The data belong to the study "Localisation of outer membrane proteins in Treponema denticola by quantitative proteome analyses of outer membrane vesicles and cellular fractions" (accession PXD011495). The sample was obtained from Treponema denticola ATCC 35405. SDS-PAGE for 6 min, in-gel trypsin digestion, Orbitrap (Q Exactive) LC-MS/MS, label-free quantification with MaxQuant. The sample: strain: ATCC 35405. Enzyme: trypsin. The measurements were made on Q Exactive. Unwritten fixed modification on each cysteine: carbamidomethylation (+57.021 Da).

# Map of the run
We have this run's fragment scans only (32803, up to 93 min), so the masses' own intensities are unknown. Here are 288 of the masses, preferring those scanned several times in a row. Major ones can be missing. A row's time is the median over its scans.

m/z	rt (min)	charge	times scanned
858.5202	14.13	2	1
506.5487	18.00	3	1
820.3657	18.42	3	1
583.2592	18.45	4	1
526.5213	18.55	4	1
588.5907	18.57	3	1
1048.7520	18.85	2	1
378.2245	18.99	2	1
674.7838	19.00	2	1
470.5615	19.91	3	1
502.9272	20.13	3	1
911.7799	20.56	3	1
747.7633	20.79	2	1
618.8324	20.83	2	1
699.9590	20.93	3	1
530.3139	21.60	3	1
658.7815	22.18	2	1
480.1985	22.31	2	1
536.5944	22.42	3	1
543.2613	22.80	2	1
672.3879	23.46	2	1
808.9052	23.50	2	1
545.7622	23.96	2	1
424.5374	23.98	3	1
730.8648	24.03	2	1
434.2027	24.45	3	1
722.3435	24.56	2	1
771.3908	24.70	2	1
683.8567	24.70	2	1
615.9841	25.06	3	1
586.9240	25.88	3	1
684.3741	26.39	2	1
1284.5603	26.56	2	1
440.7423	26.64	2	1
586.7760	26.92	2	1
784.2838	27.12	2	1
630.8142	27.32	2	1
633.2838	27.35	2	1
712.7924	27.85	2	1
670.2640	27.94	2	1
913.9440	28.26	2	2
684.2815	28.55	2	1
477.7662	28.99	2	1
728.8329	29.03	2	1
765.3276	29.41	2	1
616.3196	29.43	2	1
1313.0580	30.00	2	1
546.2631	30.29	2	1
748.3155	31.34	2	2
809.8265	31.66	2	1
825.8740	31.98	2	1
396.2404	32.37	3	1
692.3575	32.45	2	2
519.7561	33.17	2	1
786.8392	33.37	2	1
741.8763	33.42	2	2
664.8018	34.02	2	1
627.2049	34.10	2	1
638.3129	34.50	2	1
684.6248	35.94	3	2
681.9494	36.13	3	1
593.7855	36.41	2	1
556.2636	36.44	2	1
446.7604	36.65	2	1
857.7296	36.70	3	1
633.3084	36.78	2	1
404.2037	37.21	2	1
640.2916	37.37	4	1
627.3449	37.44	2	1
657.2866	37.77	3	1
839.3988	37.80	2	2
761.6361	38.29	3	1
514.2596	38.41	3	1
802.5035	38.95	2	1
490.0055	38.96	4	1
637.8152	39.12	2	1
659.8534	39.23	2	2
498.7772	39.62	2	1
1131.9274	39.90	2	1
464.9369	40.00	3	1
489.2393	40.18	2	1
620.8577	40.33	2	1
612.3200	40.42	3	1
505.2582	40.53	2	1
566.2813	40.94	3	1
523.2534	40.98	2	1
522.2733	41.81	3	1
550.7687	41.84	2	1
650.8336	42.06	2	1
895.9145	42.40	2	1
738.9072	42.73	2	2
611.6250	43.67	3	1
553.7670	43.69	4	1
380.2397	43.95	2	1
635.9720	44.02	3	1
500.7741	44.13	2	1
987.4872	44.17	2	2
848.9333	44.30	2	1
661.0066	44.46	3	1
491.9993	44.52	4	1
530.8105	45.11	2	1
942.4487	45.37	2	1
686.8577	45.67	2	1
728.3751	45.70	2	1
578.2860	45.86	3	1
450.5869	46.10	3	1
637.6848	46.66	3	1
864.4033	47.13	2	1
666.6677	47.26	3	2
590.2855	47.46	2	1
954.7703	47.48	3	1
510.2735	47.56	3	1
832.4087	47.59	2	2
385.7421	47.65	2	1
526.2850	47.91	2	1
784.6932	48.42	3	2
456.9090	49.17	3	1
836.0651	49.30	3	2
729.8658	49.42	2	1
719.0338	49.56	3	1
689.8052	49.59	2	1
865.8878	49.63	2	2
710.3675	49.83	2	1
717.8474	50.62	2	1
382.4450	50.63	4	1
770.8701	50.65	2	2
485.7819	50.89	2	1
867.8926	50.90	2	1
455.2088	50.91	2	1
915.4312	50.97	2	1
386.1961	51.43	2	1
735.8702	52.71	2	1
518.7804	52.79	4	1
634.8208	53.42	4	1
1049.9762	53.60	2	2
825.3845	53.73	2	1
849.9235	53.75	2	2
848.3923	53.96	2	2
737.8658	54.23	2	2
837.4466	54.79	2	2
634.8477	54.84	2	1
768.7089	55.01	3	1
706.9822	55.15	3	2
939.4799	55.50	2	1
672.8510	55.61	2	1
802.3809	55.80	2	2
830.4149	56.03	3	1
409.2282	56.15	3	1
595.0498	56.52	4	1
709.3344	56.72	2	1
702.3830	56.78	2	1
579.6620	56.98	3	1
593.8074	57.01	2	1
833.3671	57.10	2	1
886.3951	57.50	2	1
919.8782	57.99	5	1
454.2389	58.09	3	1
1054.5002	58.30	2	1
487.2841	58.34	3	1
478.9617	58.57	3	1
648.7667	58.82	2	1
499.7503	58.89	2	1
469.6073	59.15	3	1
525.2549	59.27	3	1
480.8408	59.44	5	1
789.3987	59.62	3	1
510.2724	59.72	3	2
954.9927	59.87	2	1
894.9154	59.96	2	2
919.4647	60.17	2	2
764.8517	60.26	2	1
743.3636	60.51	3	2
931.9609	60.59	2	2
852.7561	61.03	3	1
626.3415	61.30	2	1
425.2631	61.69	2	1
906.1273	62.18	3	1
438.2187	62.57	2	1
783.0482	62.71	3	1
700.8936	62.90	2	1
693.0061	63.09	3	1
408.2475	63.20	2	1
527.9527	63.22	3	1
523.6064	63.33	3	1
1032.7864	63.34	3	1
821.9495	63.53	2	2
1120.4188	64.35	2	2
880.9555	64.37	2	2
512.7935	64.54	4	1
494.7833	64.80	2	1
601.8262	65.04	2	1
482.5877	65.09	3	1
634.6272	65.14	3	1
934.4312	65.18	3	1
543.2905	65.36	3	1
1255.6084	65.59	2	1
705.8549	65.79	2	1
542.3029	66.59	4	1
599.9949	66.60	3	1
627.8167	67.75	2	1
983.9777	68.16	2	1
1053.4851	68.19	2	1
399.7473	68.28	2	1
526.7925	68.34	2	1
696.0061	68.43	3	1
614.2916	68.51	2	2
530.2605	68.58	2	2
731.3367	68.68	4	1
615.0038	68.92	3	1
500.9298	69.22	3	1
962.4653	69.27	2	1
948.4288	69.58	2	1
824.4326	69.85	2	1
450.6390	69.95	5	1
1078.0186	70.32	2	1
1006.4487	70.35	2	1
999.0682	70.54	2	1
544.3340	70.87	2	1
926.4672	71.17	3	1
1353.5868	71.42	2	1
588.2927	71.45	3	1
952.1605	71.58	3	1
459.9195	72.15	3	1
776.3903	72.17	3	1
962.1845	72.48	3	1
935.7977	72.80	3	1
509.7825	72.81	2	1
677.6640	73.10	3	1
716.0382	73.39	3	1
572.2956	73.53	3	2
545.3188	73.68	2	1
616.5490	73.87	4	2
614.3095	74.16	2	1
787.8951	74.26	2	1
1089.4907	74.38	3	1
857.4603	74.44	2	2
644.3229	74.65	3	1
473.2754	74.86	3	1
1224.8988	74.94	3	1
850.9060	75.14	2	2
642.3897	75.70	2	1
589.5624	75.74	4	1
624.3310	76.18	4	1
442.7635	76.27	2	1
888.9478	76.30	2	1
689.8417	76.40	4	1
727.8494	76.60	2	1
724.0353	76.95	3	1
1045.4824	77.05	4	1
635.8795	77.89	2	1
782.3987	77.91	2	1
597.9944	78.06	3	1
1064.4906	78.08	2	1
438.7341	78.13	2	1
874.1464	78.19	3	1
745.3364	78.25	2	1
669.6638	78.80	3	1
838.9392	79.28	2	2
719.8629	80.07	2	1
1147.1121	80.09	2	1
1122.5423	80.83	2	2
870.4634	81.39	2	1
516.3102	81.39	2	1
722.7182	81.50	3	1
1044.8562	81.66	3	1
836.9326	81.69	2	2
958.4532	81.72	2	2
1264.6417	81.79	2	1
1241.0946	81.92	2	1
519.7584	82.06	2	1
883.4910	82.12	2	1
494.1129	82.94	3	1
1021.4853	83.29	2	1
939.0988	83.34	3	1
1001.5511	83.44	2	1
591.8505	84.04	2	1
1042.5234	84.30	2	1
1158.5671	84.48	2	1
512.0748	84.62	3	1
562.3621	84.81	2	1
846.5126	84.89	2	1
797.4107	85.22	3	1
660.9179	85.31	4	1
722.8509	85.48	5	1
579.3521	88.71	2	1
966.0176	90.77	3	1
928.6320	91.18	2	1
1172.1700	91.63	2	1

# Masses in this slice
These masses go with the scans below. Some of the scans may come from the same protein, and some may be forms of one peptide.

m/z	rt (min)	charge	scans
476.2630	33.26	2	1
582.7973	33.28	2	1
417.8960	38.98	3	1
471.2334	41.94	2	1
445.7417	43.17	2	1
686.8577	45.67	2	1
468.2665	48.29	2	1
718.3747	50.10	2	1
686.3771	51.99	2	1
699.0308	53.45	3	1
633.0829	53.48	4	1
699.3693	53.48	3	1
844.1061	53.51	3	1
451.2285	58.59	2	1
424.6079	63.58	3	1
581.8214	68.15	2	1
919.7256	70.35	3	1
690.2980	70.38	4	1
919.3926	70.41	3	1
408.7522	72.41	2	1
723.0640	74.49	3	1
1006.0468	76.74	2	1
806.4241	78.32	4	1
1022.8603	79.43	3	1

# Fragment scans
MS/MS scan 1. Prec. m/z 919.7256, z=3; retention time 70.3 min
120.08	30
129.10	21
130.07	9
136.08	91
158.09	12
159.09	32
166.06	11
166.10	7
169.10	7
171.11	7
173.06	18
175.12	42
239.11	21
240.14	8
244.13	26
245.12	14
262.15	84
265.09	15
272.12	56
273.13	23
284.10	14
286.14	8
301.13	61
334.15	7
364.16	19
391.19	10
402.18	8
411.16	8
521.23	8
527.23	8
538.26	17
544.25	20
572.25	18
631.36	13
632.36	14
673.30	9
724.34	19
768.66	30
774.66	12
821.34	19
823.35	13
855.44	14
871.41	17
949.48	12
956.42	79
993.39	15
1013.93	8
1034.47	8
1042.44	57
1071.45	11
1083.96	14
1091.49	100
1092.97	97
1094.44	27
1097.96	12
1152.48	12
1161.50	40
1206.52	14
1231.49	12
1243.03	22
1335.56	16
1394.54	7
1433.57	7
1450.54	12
Ions assigned: 175.12 y1; 262.15 y2; 391.19 y3; 538.26 y4; 724.34 y5; 871.41 y6; 1034.47 y7; 1091.49 y8; 1206.52 y9; 1335.56 y10; 956.42 y15^2; 1013.93 y16^2; 1042.44 y17^2; 1092.97 y18^2; 1161.50 y19^2; 1243.03 y20^2; 173.06 b2; 272.12 b3; 572.25 b5; 673.30 b6; 158.09 y1-NH3; 245.12 y2-NH3; 521.23 y4-NH3; 1433.57 y11-NH3; 1083.96 y18-H2O^2; 1152.48 y19-H2O^2; 244.13 a3; 544.25 a5; 239.11 int. HT; 273.13 int. YH-CO; 301.13 int. YH; 334.15 int. FW; 402.18 int. YHT; 411.16 int. HTGD; 120.08 Imm-F; 136.08 Imm-Y; 159.09 Imm-W
Peptide candidates:
1) DGVYHTGDAAYRDEDGYFWFESR via the M+1 peak (prob. 99%)
From: AMP-binding protein (TDE_0040, Q73RP5)

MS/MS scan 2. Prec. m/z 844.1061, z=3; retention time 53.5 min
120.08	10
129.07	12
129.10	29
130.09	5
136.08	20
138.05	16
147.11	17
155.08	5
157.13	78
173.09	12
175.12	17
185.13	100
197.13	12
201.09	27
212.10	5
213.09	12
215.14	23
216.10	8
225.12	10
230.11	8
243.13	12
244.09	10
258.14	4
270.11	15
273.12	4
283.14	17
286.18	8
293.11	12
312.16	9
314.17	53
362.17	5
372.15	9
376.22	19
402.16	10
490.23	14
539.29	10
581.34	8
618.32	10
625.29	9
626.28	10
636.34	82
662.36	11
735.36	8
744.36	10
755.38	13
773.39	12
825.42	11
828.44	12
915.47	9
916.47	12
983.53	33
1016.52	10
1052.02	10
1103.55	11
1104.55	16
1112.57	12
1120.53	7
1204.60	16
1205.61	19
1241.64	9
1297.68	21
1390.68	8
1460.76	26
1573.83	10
Ions assigned: 147.11 y1; 376.22 y3; 539.29 y4; 636.34 y5; 773.39 y6; 983.53 y8; 1112.57 y9; 1297.68 y11; 1460.76 y12; 1573.83 y13; 1052.02 y18^2; 185.13 b2; 314.17 b3; 129.10 y1-H2O; 130.09 y1-NH3; 258.14 y2-NH3; 618.32 y5-H2O; 755.38 y6-H2O; 157.13 a2; 286.18 a3; 173.09 int. AE-CO; 201.09 int. AE; 212.10 int. TQ-H2O; 215.14 int. EL-CO; 216.10 int. TN; 225.12 int. EL-H2O; 230.11 int. TQ; 243.13 int. EL; 244.09 int. NE; 273.12 int. GTN; 362.17 int. PYT; 372.15 int. NEQ; 402.16 int. GTNE; 136.08 Imm-Y
Peptide candidates:
1) IAELGTNEQIYGKEPLHPYTQK via the M+1 peak (prob. 99%)
From: Oligopeptide/dipeptide ABC transporter, ATP-binding protein (TDE_1075, Q73NS7)

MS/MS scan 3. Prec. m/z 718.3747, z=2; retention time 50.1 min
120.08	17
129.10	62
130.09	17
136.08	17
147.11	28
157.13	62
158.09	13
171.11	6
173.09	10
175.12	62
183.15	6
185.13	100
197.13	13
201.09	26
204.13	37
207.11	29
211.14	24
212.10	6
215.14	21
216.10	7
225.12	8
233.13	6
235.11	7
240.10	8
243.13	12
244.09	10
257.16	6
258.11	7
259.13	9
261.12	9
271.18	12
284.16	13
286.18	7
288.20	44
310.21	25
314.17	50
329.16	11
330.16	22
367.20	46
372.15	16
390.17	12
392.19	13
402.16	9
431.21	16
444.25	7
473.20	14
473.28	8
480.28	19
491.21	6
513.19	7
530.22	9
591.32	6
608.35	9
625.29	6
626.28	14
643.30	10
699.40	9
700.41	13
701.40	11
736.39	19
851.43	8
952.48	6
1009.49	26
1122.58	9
Ions assigned: 147.11 y1; 204.13 y2; 367.20 y3; 480.28 y4; 851.43 y7; 952.48 y8; 1009.49 y9; 1122.58 y10; 185.13 b2; 314.17 b3; 129.10 y1-H2O; 130.09 y1-NH3; 157.13 a2; 286.18 a3; 372.15 int. NEQ; 402.16 int. GTNE; 473.20 int. TNEQ; 136.08 Imm-Y
Peptide candidates:
1) IAELGTNEQIYGK (prob. 99%)
From: Oligopeptide/dipeptide ABC transporter, ATP-binding protein (TDE_1075, Q73NS7)

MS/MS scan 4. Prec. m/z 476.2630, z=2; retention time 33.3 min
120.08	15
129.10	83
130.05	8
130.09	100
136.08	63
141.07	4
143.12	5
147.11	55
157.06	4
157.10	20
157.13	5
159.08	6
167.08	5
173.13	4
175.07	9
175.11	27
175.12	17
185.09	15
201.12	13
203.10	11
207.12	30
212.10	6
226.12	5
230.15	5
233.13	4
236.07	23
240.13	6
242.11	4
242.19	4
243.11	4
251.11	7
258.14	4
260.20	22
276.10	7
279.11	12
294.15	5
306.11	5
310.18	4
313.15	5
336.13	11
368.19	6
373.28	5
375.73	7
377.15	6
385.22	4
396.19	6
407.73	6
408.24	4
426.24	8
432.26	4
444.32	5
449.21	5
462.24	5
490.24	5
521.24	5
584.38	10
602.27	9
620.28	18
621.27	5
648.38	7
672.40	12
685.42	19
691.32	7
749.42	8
Ions assigned: 147.11 y1; 260.20 y2; 373.28 y3; 444.32 y4; 648.38 y6; 749.42 y7; 203.10 b2; 129.10 y1-H2O; 130.09 y1-NH3; 242.19 y2-H2O; 584.38 y6-CH4SO; 685.42 y7-CH4SO; 185.09 b2-H2O; 175.11 a2; 276.10 int. GM[Oxidation]A; 306.11 int. TGM[Oxidation]; 377.15 int. TGM[Oxidation]A
Peptide candidates:
1) TTTGM[Oxidation]ALLK (prob. 99%)
From: Oligopeptide/dipeptide ABC transporter, ATP-binding protein (TDE_1075, Q73NS7)

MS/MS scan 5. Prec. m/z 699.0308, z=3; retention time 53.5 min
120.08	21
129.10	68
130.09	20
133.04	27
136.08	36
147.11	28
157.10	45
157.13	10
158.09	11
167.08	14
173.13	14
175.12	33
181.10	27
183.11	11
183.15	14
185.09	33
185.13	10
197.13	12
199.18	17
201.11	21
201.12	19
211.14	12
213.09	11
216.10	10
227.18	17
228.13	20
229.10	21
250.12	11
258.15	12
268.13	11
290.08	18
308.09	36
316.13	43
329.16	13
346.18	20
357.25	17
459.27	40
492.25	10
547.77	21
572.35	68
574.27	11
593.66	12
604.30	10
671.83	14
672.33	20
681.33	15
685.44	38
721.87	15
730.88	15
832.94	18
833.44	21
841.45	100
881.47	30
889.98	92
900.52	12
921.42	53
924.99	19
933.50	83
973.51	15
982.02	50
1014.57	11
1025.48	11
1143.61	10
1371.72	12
Ions assigned: 175.12 y1; 346.18 y3; 459.27 y4; 572.35 y5; 685.44 y6; 900.52 y8; 1014.57 y9; 1143.61 y10; 1371.72 y12; 841.45 y15^2; 889.98 y16^2; 593.66 y16^3; 933.50 y17^2; 982.02 y18^2; 229.10 b2; 316.13 b3; 158.09 y1-NH3; 329.16 y3-NH3; 832.94 y15-NH3^2; 881.47 y16-NH3^2; 924.99 y17-NH3^2; 973.51 y18-NH3^2; 201.11 a2; 157.10 int. PS-CO; 167.08 int. PS-H2O; 185.09 int. PS; 199.18 int. II-CO; 216.10 int. SQ; 227.18 int. II; 228.13 int. IN; 833.44 y15-NH3^2+i
Peptide candidates:
1) MPSPPGRVEENSQIIINGR via the M+1 peak (prob. 99%)
From: Oligopeptide/dipeptide ABC transporter, ATP-binding protein (TDE_1075, Q73NS7)

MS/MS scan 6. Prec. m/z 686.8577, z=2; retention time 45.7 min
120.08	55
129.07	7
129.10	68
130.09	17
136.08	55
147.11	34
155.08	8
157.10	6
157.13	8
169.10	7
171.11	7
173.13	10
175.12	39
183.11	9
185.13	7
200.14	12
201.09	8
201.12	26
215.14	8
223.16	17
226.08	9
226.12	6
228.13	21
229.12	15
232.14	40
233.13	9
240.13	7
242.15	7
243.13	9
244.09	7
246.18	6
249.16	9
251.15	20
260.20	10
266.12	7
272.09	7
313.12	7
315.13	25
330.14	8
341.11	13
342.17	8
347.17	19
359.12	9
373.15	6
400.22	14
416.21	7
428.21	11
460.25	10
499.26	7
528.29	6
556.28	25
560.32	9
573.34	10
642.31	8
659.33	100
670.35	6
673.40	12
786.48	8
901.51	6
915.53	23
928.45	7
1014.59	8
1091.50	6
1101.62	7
Ions assigned: 175.12 y1; 232.14 y2; 347.17 y3; 460.25 y4; 573.34 y5; 901.51 y8; 229.12 b2; 330.14 y3-NH3; 201.12 a2
Peptide candidates:
1) VEENSQIIIN[Deamidated]GR (prob. 99%)
From: Oligopeptide/dipeptide ABC transporter, ATP-binding protein (TDE_1075, Q73NS7)

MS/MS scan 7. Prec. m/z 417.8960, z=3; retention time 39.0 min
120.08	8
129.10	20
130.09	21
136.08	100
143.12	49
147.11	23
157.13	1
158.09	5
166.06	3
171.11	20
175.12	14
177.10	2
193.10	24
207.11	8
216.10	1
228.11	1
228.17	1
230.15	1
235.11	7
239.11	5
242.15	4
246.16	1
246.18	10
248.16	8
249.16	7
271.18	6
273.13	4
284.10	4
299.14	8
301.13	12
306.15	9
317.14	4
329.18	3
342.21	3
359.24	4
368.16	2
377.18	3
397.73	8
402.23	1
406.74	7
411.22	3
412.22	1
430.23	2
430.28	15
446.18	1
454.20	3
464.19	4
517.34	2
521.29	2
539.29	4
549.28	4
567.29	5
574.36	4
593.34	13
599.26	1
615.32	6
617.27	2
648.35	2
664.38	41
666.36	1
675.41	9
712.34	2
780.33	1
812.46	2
Ions assigned: 147.11 y1; 246.18 y2; 574.36 y6; 675.41 y7; 812.46 y8; 406.74 y8^2; 129.10 y1-H2O; 130.09 y1-NH3; 228.17 y2-H2O; 397.73 y8-H2O^2; 249.16 a2; 412.22 parent-NH3^3; 216.10 int. SAG; 242.15 int. AGI; 317.14 int. TSAG; 329.18 int. SAGI; 464.19 int. YYH; 136.08 Imm-Y
Peptide candidates:
1) LYYHTSAGIVK (prob. 98%)
From: Oligopeptide/dipeptide ABC transporter, ATP-binding protein (TDE_1075, Q73NS7)

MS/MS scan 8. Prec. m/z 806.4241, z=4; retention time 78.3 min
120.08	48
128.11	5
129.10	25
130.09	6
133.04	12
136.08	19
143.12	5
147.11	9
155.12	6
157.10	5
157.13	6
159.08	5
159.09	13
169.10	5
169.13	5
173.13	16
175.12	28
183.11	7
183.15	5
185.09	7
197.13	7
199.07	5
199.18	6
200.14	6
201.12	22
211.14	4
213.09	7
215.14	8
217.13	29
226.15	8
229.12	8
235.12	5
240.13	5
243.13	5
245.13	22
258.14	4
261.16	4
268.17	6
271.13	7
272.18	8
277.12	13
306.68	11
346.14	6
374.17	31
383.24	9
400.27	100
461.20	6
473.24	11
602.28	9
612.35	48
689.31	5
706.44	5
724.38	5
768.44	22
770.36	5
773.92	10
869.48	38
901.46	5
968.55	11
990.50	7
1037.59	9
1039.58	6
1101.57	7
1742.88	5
Ions assigned: 175.12 y1; 400.27 y3; 612.35 y5; 306.68 y5^2; 768.44 y7; 869.48 y8; 968.55 y9; 1039.58 y10; 1742.88 y16; 201.12 b2; 383.24 y3-NH3; 183.11 b2-H2O; 173.13 a2; 129.10 int. GV-CO; 157.10 int. GV; 159.08 int. TG; 169.10 int. PA; 169.13 int. VP-CO; 185.09 int. SP; 197.13 int. VP; 213.09 int. PD; 217.13 int. PF-CO; 226.15 int. PK; 229.12 int. EV; 235.12 int. HP; 240.13 int. VTG-H2O; 245.13 int. PF; 258.14 int. VTG; 268.17 int. PAV; 277.12 int. FE; 374.17 int. PFE; 461.20 int. SPFE; 473.24 int. PFEV; 602.28 int. PFEVE; 689.31 int. PFEVES; 120.08 Imm-F; 133.04 Imm-C(cam)
Peptide candidates:
1) ISPFEVESVLLQHPAVFECAVTGVPDPKR via the M+1 peak (prob. 90%)
From: AMP-binding protein (TDE_0040, Q73RP5)

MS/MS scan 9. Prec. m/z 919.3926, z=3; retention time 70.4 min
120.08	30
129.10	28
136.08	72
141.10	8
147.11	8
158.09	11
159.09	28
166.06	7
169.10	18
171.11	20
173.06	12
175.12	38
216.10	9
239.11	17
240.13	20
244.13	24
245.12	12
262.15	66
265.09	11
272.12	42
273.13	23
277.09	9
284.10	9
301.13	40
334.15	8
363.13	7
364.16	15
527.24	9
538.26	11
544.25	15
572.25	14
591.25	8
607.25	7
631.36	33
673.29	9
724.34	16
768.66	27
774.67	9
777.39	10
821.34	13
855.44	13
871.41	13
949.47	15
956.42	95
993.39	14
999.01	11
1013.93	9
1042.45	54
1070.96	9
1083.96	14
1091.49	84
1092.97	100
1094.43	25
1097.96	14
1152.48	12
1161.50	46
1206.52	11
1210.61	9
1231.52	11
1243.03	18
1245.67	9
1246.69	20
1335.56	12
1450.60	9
Ions assigned: 175.12 y1; 262.15 y2; 538.26 y4; 724.34 y5; 871.41 y6; 1091.49 y8; 1206.52 y9; 1335.56 y10; 1450.60 y11; 956.42 y15^2; 1013.93 y16^2; 1042.45 y17^2; 1092.97 y18^2; 1161.50 y19^2; 1243.03 y20^2; 173.06 b2; 272.12 b3; 572.25 b5; 673.29 b6; 158.09 y1-NH3; 245.12 y2-NH3; 1083.96 y18-H2O^2; 1152.48 y19-H2O^2; 244.13 a3; 544.25 a5; 239.11 int. HT; 273.13 int. YH-CO; 301.13 int. YH; 334.15 int. FW; 120.08 Imm-F; 136.08 Imm-Y; 159.09 Imm-W
Peptide candidates:
1) DGVYHTGDAAYRDEDGYFWFESR (prob. 99%)
From: AMP-binding protein (TDE_0040, Q73RP5)

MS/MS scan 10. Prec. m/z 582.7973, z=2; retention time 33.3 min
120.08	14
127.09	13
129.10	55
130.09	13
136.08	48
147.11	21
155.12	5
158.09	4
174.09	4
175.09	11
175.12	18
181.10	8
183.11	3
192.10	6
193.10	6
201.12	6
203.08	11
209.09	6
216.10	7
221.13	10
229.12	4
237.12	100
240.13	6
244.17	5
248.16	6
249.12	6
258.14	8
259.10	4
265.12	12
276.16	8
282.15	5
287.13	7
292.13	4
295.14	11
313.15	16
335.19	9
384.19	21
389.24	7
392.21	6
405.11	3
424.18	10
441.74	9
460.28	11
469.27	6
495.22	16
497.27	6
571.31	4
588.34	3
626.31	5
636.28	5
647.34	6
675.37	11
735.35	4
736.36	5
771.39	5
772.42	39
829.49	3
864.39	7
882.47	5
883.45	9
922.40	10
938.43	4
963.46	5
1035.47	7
Ions assigned: 147.11 y1; 389.24 y3; 460.28 y4; 588.34 y5; 675.37 y6; 772.42 y7; 265.12 b2; 129.10 y1-H2O; 130.09 y1-NH3; 258.14 y2-H2O; 571.31 y5-NH3; 882.47 y8-H2O; 883.45 y8-NH3; 441.74 y8-H2O^2; 237.12 a2; 216.10 int. SQ; 287.13 int. SQA; 292.13 int. YQ; 295.14 int. QPS-H2O; 313.15 int. QPS; 384.19 int. PSQA; 497.27 int. PSQAL; 626.31 int. PSQALE; 136.08 Imm-Y
Peptide candidates:
1) TYQPSQALEK (prob. 99%)
From: AMP-binding protein (TDE_0040, Q73RP5)

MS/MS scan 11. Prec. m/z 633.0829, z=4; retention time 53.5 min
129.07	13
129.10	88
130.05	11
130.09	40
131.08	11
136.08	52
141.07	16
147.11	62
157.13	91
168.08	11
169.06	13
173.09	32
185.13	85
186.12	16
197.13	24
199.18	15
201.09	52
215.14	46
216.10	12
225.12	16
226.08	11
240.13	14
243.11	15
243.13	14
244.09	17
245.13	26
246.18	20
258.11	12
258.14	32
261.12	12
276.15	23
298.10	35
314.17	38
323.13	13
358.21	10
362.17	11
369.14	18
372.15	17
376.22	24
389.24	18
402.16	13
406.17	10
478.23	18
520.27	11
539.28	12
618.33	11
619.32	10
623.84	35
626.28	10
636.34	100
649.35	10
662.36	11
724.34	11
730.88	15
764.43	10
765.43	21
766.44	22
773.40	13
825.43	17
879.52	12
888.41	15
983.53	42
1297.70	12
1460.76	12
Relative to scan 3, this peptide measures about 1093.57 Da heavier. The peaks in common include that scan's b2, b3 and y1. Moved by the same mass: that scan's y2 to 1297.70 (y11 here), y3 to 1460.76 (y12 here).
Ions assigned: 147.11 y1; 376.22 y3; 539.28 y4; 636.34 y5; 773.40 y6; 983.53 y8; 1297.70 y11; 649.35 y11^2; 1460.76 y12; 730.88 y12^2; 185.13 b2; 314.17 b3; 129.10 y1-H2O; 130.09 y1-NH3; 258.14 y2-NH3; 618.33 y5-H2O; 157.13 a2; 173.09 int. AE-CO; 186.12 int. GK; 201.09 int. AE; 215.14 int. EL-CO; 216.10 int. TN; 225.12 int. EL-H2O; 226.08 int. NE-H2O; 243.13 int. EL; 244.09 int. NE; 258.11 int. EQ; 261.12 int. PY; 362.17 int. PYT; 372.15 int. NEQ; 402.16 int. GTNE; 478.23 int. YGKE; 136.08 Imm-Y
Peptide candidates:
1) IAELGTNEQIYGKEPLHPYTQK (prob. 90%)
From: Oligopeptide/dipeptide ABC transporter, ATP-binding protein (TDE_1075, Q73NS7)

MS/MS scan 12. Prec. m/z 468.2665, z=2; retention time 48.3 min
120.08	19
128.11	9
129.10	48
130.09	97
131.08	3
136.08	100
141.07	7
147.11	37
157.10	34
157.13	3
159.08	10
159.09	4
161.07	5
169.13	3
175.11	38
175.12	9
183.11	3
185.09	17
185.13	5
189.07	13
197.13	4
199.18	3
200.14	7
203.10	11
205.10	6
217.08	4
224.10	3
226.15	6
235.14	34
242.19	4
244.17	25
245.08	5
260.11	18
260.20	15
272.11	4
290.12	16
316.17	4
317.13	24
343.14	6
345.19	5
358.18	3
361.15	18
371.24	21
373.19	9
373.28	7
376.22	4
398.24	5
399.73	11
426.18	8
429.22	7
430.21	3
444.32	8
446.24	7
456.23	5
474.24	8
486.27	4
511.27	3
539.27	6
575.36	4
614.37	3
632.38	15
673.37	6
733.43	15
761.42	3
Against scan 4, this peptide measures about 15.99 Da lighter. The peaks in common include that scan's b2, y1, y2, y3 and y4. Moved by the same mass: that scan's y6 to 632.38, y7 to 733.43.
Ions assigned: 147.11 y1; 260.20 y2; 373.28 y3; 444.32 y4; 575.36 y5; 632.38 y6; 733.43 y7; 203.10 b2; 129.10 y1-H2O; 130.09 y1-NH3; 242.19 y2-H2O; 185.09 b2-H2O; 175.11 a2; 260.11 int. GMA; 272.11 int. TGM-H2O; 290.12 int. TGM; 316.17 int. MAL; 361.15 int. TGMA; 373.19 int. GMAL
Peptide candidates:
1) TTTGMALLK (prob. 99%)
From: Oligopeptide/dipeptide ABC transporter, ATP-binding protein (TDE_1075, Q73NS7)

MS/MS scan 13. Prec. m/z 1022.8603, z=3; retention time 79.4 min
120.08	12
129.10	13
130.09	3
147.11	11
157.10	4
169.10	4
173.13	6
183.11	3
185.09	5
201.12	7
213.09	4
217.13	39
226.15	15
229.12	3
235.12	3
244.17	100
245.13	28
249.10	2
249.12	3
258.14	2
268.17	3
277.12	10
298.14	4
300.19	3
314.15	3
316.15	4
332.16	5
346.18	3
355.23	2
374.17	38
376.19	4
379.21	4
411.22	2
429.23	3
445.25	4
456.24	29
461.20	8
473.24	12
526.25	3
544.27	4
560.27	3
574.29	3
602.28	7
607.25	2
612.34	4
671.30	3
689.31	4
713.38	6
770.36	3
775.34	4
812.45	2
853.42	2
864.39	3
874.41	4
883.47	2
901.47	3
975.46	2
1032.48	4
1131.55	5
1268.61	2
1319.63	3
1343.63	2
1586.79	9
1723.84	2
Ions assigned: 147.11 y1; 244.17 y2; 456.24 y4; 612.34 y6; 713.38 y7; 812.45 y8; 1319.63 y12; 1586.79 y15; 1723.84 y16; 201.12 b2; 445.25 b4; 574.29 b5; 129.10 y1-H2O; 130.09 y1-NH3; 226.15 y2-H2O; 853.42 y16-H2O^2; 183.11 b2-H2O; 173.13 a2; 157.10 int. GV; 169.10 int. PA; 185.09 int. SP; 213.09 int. PD; 217.13 int. PF-CO; 229.12 int. EV; 235.12 int. HP; 245.13 int. PF; 249.12 int. FE-CO; 258.14 int. VTG; 268.17 int. PAV; 277.12 int. FE; 298.14 int. VES-H2O; 300.19 int. SVL; 314.15 int. SPF-H2O; 316.15 int. VES; 332.16 int. SPF; 355.23 int. LLQ; 374.17 int. PFE; 376.19 int. FEV; 379.21 int. LQH; 429.23 int. ESVL; 461.20 int. SPFE; 473.24 int. PFEV; 544.27 int. PAVFE; 602.28 int. PFEVE; 689.31 int. PFEVES; 120.08 Imm-F
Peptide candidates:
1) ISPFEVESVLLQHPAVFECAVTGVPDPK via the M+1 peak (prob. 90%)
From: AMP-binding protein (TDE_0040, Q73RP5)

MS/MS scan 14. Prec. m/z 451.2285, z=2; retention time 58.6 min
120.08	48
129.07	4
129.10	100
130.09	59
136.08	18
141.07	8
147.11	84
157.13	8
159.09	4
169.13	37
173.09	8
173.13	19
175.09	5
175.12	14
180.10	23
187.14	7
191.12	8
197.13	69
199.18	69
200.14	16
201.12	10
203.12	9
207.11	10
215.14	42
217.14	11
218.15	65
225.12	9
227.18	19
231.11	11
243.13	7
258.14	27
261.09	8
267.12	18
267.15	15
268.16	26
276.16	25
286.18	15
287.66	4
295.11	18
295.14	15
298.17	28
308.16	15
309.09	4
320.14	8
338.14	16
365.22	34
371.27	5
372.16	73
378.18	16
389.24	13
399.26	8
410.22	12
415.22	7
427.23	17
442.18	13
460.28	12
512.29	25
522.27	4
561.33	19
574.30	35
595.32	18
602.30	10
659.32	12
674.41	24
Ions assigned: 147.11 y1; 218.15 y2; 365.22 y3; 512.29 y4; 659.32 y5; 243.13 b2; 129.10 y1-H2O; 130.09 y1-NH3; 200.14 y2-H2O; 201.12 y2-NH3; 595.32 y5-CH4SO; 225.12 b2-H2O; 372.16 b3-H2O; 215.14 a2; 442.18 int. M[Oxidation]FF; 120.08 Imm-F
Peptide candidates:
1) ELM[Oxidation]FFAK (prob. 95%)
From: AMP-binding protein (TDE_0040, Q73RP5)
Likely also present: LLITAIEK, charge 2, m/z 450.79; its peaks: 227.18 b2; 276.16 y2; 389.24 y3; 460.28 y4; 561.33 y5; 674.41 y6

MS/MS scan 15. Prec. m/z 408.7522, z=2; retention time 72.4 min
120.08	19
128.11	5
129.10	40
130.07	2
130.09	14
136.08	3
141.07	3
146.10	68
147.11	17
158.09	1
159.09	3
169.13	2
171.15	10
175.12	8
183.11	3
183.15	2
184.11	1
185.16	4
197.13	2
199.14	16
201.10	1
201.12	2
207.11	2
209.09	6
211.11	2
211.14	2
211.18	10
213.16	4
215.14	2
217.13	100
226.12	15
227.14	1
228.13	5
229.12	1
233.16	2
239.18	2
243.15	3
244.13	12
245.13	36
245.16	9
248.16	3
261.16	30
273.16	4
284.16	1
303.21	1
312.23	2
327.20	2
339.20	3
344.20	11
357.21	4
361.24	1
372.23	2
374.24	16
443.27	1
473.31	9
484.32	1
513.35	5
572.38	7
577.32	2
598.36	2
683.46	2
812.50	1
Ions assigned: 147.11 y1; 261.16 y2; 374.24 y3; 473.31 y4; 572.38 y5; 245.13 b2; 344.20 b3; 443.27 b4; 129.10 y1-H2O; 130.09 y1-NH3; 243.15 y2-H2O; 244.13 y2-NH3; 357.21 y3-NH3; 217.13 a2; 171.15 int. VV-CO; 185.16 int. VL-CO; 199.14 int. VV; 213.16 int. VL; 228.13 int. LN; 312.23 int. VVL; 327.20 int. VLN; 120.08 Imm-F
Peptide candidates:
1) [Delta:H(2)C(2)]-AFVVLNK (prob. 90%)
From: AMP-binding protein (TDE_0040, Q73RP5)

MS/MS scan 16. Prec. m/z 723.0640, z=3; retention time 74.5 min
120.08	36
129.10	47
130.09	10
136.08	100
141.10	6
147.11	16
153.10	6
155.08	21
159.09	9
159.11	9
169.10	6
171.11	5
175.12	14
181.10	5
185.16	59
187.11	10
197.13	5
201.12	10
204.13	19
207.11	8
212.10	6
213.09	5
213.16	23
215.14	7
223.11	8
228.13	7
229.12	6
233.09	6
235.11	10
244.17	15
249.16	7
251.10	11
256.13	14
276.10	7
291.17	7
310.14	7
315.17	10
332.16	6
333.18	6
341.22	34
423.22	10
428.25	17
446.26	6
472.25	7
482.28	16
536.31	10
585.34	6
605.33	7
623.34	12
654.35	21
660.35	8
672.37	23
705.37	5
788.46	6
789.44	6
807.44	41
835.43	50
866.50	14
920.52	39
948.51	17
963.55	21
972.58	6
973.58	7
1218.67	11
Ions assigned: 147.11 y1; 244.17 y2; 341.22 y3; 171.11 y3^2; 428.25 y4; 866.50 y8; 963.55 y9; 482.28 y9^2; 1218.67 y12; 472.25 b4; 585.34 b5; 672.37 b6; 835.43 b7; 948.51 b8; 129.10 y1-H2O; 130.09 y1-NH3; 120.08 b2-NH3^2; 807.44 a7; 920.52 a8; 155.08 int. PG; 159.11 int. VS-CO; 169.10 int. VS-H2O; 187.11 int. VS; 201.12 int. LS; 213.09 int. PD; 223.11 int. SY-CO; 229.12 int. DL; 233.09 int. SY-H2O; 251.10 int. SY; 256.13 int. PGT; 310.14 int. PPD; 423.22 int. PPDL; 536.31 int. PPDLI; 623.34 int. PPDLIS; 136.08 Imm-Y
Peptide candidates:
1) RVSELSYIPGTPPDLISPPK via the M+1 peak (prob. 99%)
From: Oligopeptide/dipeptide ABC transporter, ATP-binding protein (TDE_1075, Q73NS7)

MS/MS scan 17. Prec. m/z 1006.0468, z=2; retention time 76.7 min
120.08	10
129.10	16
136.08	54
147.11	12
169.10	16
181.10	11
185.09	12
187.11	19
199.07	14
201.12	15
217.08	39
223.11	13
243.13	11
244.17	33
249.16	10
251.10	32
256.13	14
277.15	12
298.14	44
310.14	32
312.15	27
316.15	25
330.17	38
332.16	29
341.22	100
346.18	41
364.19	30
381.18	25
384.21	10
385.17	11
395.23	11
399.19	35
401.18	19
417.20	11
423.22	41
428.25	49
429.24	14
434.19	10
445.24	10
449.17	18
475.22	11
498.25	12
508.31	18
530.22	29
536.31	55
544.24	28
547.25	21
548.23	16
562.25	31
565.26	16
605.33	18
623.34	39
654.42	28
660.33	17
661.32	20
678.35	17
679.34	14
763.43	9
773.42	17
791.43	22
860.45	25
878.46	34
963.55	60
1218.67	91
Ions assigned: 147.11 y1; 244.17 y2; 341.22 y3; 428.25 y4; 654.42 y6; 963.55 y9; 1218.67 y12; 791.43 y15^2; 187.11 b2; 316.15 b3; 129.10 y1-H2O; 169.10 b2-H2O; 298.14 b3-H2O; 498.25 b5-H2O; 661.32 b6-H2O; 256.13 int. PGT; 310.14 int. PPD; 312.15 int. SEL-H2O; 330.17 int. SEL; 346.18 int. LSY-H2O; 364.19 int. LSY; 395.23 int. ISPP; 417.20 int. SELS; 423.22 int. PPDL; 536.31 int. PPDLI; 565.26 int. PGTPPD; 623.34 int. PPDLIS; 136.08 Imm-Y
Peptide candidates:
1) VSELSYIPGTPPDLISPPK via the M+1 peak (prob. 99%)
From: Oligopeptide/dipeptide ABC transporter, ATP-binding protein (TDE_1075, Q73NS7)

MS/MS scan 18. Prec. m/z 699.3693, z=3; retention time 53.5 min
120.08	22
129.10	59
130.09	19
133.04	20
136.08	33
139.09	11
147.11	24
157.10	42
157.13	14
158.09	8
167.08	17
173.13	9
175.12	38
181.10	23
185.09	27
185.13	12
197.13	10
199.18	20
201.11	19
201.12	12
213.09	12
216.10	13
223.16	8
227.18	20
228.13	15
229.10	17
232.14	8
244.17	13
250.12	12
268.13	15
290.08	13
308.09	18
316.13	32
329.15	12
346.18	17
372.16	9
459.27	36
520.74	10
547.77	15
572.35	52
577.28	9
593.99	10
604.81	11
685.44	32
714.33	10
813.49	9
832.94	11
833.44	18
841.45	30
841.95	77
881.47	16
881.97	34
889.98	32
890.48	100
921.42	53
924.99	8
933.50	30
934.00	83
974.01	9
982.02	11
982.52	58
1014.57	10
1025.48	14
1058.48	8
Ions assigned: 175.12 y1; 232.14 y2; 346.18 y3; 459.27 y4; 572.35 y5; 685.44 y6; 813.49 y7; 1014.57 y9; 841.45 y15^2; 889.98 y16^2; 933.50 y17^2; 982.02 y18^2; 229.10 b2; 316.13 b3; 158.09 y1-NH3; 329.15 y3-NH3; 832.94 y15-NH3^2; 881.47 y16-NH3^2; 924.99 y17-NH3^2; 201.11 a2; 833.44 y15-NH3^2+i; 841.95 y15^2+i; 890.48 y16^2+i; 934.00 y17^2+i; 982.52 y18^2+i
Peptide candidates:
1) MPSPPGRVEENSQIIINGR via the M+2 peak (prob. 99%)
From: Oligopeptide/dipeptide ABC transporter, ATP-binding protein (TDE_1075, Q73NS7)

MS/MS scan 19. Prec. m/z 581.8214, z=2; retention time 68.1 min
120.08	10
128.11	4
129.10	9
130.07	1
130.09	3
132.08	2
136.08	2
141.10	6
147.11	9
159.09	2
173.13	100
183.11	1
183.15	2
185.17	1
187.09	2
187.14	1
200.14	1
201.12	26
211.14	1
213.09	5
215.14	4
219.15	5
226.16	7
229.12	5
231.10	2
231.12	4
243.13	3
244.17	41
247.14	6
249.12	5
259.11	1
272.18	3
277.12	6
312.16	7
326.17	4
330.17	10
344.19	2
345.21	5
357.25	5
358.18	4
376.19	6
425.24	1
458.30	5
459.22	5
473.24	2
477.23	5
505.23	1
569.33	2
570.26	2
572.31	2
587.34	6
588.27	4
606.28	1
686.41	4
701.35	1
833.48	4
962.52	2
Ions assigned: 147.11 y1; 244.17 y2; 357.25 y3; 458.30 y4; 587.34 y5; 686.41 y6; 833.48 y7; 962.52 y8; 201.12 b2; 330.17 b3; 477.23 b4; 129.10 y1-H2O; 130.09 y1-NH3; 226.16 y2-H2O; 569.33 y5-H2O; 183.11 b2-H2O; 312.16 b3-H2O; 459.22 b4-H2O; 173.13 a2; 183.15 int. LP-CO; 187.14 int. TL-CO; 211.14 int. LP; 213.09 int. ET-H2O; 215.14 int. TL; 219.15 int. FV-CO; 229.12 int. VE; 231.10 int. ET; 243.13 int. LE; 247.14 int. FV; 249.12 int. EF-CO; 259.11 int. EF-H2O; 277.12 int. EF; 358.18 int. EFV-H2O; 376.19 int. EFV; 505.23 int. EFVE; 120.08 Imm-F
Peptide candidates:
1) SLEFVETLPK (prob. 99%)
From: AMP-binding protein (TDE_0040, Q73RP5)

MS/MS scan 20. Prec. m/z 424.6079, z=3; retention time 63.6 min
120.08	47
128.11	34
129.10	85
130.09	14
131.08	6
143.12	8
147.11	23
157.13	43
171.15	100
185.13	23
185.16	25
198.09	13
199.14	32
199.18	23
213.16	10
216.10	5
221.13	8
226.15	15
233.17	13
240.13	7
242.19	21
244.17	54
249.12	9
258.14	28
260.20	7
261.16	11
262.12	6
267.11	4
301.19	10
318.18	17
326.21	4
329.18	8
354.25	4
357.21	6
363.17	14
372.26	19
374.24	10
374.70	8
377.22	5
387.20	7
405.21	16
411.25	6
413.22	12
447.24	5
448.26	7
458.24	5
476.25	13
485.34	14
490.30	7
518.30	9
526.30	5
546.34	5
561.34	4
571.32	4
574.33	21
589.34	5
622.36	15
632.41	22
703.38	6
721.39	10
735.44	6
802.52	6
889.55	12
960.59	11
Ions assigned: 147.11 y1; 244.17 y2; 372.26 y3; 485.34 y4; 632.41 y5; 802.52 y7; 889.55 y8; 960.59 y9; 199.14 b2; 129.10 y1-H2O; 130.09 y1-NH3; 226.15 y2-H2O; 354.25 y3-H2O; 171.15 a2; 198.09 int. ASG-H2O; 216.10 int. ASG; 240.13 int. SGL-H2O; 258.14 int. SGL; 318.18 int. GLF; 329.18 int. IASG; 405.21 int. SGLF; 120.08 Imm-F
Peptide candidates:
1) VVIASGLFLKPK (prob. 99%)
From: Oligopeptide/dipeptide ABC transporter, ATP-binding protein (TDE_1075, Q73NS7)

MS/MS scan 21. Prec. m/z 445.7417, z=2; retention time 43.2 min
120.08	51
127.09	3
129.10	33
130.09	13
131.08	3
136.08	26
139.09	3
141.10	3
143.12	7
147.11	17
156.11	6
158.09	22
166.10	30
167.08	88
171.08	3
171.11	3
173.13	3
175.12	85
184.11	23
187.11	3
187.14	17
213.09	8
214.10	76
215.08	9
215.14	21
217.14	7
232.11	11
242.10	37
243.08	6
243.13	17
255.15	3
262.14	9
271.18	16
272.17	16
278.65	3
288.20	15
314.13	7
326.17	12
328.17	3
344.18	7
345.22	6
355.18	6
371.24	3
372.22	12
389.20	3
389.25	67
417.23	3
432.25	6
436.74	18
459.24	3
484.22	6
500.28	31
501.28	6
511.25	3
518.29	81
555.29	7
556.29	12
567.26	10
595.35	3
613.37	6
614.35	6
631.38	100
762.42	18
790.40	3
Ions assigned: 175.12 y1; 288.20 y2; 389.25 y3; 518.29 y4; 631.38 y5; 762.42 y6; 158.09 y1-NH3; 271.18 y2-NH3; 371.24 y3-H2O; 372.22 y3-NH3; 500.28 y4-H2O; 613.37 y5-H2O; 614.35 y5-NH3; 242.10 b2-H2O; 243.08 b2-NH3; 355.18 b3-H2O; 484.22 b4-H2O; 232.11 a2; 436.74 parent-H2O^2; 187.14 int. TL-CO; 215.14 int. TL; 243.13 int. LE; 326.17 int. LET-H2O; 344.18 int. LET
Peptide candidates:
1) QMLETLR (prob. 99%)
From: Oligopeptide/dipeptide ABC transporter, ATP-binding protein (TDE_1075, Q73NS7)

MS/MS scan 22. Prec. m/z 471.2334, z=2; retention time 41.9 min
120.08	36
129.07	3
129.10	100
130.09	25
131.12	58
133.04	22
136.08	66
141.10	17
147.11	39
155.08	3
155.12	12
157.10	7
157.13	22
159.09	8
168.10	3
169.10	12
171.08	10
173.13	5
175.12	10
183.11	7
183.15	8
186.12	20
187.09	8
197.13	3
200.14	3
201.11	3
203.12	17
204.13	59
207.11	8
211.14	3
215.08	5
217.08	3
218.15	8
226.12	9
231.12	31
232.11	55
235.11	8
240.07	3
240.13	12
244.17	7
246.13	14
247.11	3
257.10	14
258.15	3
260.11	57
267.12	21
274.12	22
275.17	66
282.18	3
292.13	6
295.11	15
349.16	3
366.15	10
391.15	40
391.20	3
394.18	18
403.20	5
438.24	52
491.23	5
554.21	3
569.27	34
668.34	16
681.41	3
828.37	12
Ions assigned: 147.11 y1; 204.13 y2; 275.17 y3; 438.24 y4; 569.27 y5; 668.34 y6; 828.37 y7; 274.12 b2; 129.10 y1-H2O; 130.09 y1-NH3; 186.12 y2-H2O; 258.15 y3-NH3; 246.13 a2; 292.13 int. YAG; 366.15 int. MYA; 391.15 int. CVM; 394.18 int. VMY; 554.21 int. CVMY; 133.04 Imm-C(cam); 136.08 Imm-Y
Peptide candidates:
1) ICVMYAGK (prob. 99%)
From: Oligopeptide/dipeptide ABC transporter, ATP-binding protein (TDE_1075, Q73NS7)

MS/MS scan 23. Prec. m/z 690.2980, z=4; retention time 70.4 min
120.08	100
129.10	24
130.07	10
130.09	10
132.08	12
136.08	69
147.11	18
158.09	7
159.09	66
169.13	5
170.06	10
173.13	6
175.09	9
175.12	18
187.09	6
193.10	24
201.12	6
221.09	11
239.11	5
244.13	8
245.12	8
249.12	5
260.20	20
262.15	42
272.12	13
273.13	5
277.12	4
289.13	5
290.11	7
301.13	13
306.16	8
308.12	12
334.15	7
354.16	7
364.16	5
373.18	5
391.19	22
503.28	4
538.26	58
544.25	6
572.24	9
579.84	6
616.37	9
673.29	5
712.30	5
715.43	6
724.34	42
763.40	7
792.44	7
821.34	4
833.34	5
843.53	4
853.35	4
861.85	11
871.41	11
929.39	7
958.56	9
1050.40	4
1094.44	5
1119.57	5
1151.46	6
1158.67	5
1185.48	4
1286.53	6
Ions assigned: 175.12 y1; 262.15 y2; 391.19 y3; 538.26 y4; 724.34 y5; 871.41 y6; 272.12 b3; 572.24 b5; 673.29 b6; 833.34 b15^2; 861.85 b16^2; 158.09 y1-NH3; 245.12 y2-NH3; 373.18 y3-H2O; 354.16 y5-NH3^2; 712.30 b7-H2O; 853.35 b16-NH3^2; 244.13 a3; 544.25 a5; 193.10 int. GY-CO; 221.09 int. GY; 239.11 int. HT; 249.12 int. FE-CO; 273.13 int. YH-CO; 277.12 int. FE; 301.13 int. YH; 306.16 int. FW-CO; 334.15 int. FW; 120.08 Imm-F; 136.08 Imm-Y; 159.09 Imm-W
Peptide candidates:
1) DGVYHTGDAAYRDEDGYFWFESR via the M+2 peak (prob. 99%)
From: AMP-binding protein (TDE_0040, Q73RP5)

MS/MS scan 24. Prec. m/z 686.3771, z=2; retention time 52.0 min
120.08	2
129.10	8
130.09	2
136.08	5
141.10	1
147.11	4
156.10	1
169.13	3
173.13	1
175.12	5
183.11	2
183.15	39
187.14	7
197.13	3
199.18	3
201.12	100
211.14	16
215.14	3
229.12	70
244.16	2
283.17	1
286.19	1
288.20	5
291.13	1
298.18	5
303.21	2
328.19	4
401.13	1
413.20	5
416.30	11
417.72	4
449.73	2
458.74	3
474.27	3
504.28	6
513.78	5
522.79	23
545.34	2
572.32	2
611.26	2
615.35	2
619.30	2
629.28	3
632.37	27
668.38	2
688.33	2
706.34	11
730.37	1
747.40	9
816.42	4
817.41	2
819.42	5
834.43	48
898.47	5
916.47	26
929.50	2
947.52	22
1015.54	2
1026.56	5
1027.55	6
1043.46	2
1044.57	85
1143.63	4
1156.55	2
Ions assigned: 147.11 y1; 303.21 y2; 545.34 y4; 632.37 y5; 747.40 y6; 834.43 y7; 417.72 y7^2; 947.52 y8; 474.27 y8^2; 1044.57 y9; 522.79 y9^2; 1143.63 y10; 572.32 y10^2; 229.12 b2; 328.19 b3; 129.10 y1-H2O; 130.09 y1-NH3; 286.19 y2-NH3; 615.35 y5-NH3; 730.37 y6-NH3; 816.42 y7-H2O; 817.41 y7-NH3; 929.50 y8-H2O; 1026.56 y9-H2O; 1027.55 y9-NH3; 513.78 y9-H2O^2; 201.12 a2; 169.13 int. VP-CO; 183.15 int. PL-CO; 197.13 int. VP; 211.14 int. PL; 298.18 int. PLS; 413.20 int. PLSD; 629.28 int. PLSDSE
Peptide candidates:
1) DIVPLSDSEIRK (prob. 99%)
From: Oligopeptide/dipeptide ABC transporter, ATP-binding protein (TDE_1075, Q73NS7)

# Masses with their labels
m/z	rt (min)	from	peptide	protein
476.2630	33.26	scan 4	TTTGM[Oxidation]ALLK	Oligopeptide/dipeptide ABC transporter, ATP-binding protein (Q73NS7)
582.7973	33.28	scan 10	TYQPSQALEK	AMP-binding protein (Q73RP5)
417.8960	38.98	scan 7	LYYHTSAGIVK	Oligopeptide/dipeptide ABC transporter, ATP-binding protein (Q73NS7)
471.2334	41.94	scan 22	ICVMYAGK	Oligopeptide/dipeptide ABC transporter, ATP-binding protein (Q73NS7)
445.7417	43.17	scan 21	QMLETLR	Oligopeptide/dipeptide ABC transporter, ATP-binding protein (Q73NS7)
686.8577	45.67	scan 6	VEENSQIIIN[Deamidated]GR	Oligopeptide/dipeptide ABC transporter, ATP-binding protein (Q73NS7)
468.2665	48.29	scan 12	TTTGMALLK	Oligopeptide/dipeptide ABC transporter, ATP-binding protein (Q73NS7)
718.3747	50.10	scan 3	IAELGTNEQIYGK	Oligopeptide/dipeptide ABC transporter, ATP-binding protein (Q73NS7)
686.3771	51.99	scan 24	DIVPLSDSEIRK	Oligopeptide/dipeptide ABC transporter, ATP-binding protein (Q73NS7)
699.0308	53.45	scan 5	MPSPPGRVEENSQIIINGR via the M+1 peak	Oligopeptide/dipeptide ABC transporter, ATP-binding protein (Q73NS7)
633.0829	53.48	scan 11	IAELGTNEQIYGKEPLHPYTQK	Oligopeptide/dipeptide ABC transporter, ATP-binding protein (Q73NS7)
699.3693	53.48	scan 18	MPSPPGRVEENSQIIINGR via the M+2 peak	Oligopeptide/dipeptide ABC transporter, ATP-binding protein (Q73NS7)
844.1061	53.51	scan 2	IAELGTNEQIYGKEPLHPYTQK via the M+1 peak	Oligopeptide/dipeptide ABC transporter, ATP-binding protein (Q73NS7)
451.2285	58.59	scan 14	ELM[Oxidation]FFAK	AMP-binding protein (Q73RP5)
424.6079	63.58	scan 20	VVIASGLFLKPK	Oligopeptide/dipeptide ABC transporter, ATP-binding protein (Q73NS7)
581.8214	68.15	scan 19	SLEFVETLPK	AMP-binding protein (Q73RP5)
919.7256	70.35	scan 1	DGVYHTGDAAYRDEDGYFWFESR via the M+1 peak	AMP-binding protein (Q73RP5)
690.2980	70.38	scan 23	DGVYHTGDAAYRDEDGYFWFESR via the M+2 peak	AMP-binding protein (Q73RP5)
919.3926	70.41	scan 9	DGVYHTGDAAYRDEDGYFWFESR	AMP-binding protein (Q73RP5)
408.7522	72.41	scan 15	[Delta:H(2)C(2)]-AFVVLNK	AMP-binding protein (Q73RP5)
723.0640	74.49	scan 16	RVSELSYIPGTPPDLISPPK via the M+1 peak	Oligopeptide/dipeptide ABC transporter, ATP-binding protein (Q73NS7)
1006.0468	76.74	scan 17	VSELSYIPGTPPDLISPPK via the M+1 peak	Oligopeptide/dipeptide ABC transporter, ATP-binding protein (Q73NS7)
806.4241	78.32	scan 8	ISPFEVESVLLQHPAVFECAVTGVPDPKR via the M+1 peak	AMP-binding protein (Q73RP5)
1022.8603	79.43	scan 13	ISPFEVESVLLQHPAVFECAVTGVPDPK via the M+1 peak	AMP-binding protein (Q73RP5)

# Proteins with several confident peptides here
- Scans 1, 8, 9, 10, 13, 14, 15, 19 and 23: 7 peptides of AMP-binding protein (TDE_0040, Q73RP5). These scans cover residues 423-445, 457-485, 491-514 and 525-534 of its 550 residues.
- Scans 2, 3, 4, 5, 6, 7, 11, 12, 16, 17, 18, 20, 21, 22 and 24: 12 peptides of Oligopeptide/dipeptide ABC transporter, ATP-binding protein (TDE_1075, Q73NS7). These scans cover residues 15-25, 51-90, 117-123, 166-177, 228-257 and 268-287 of its 325 residues.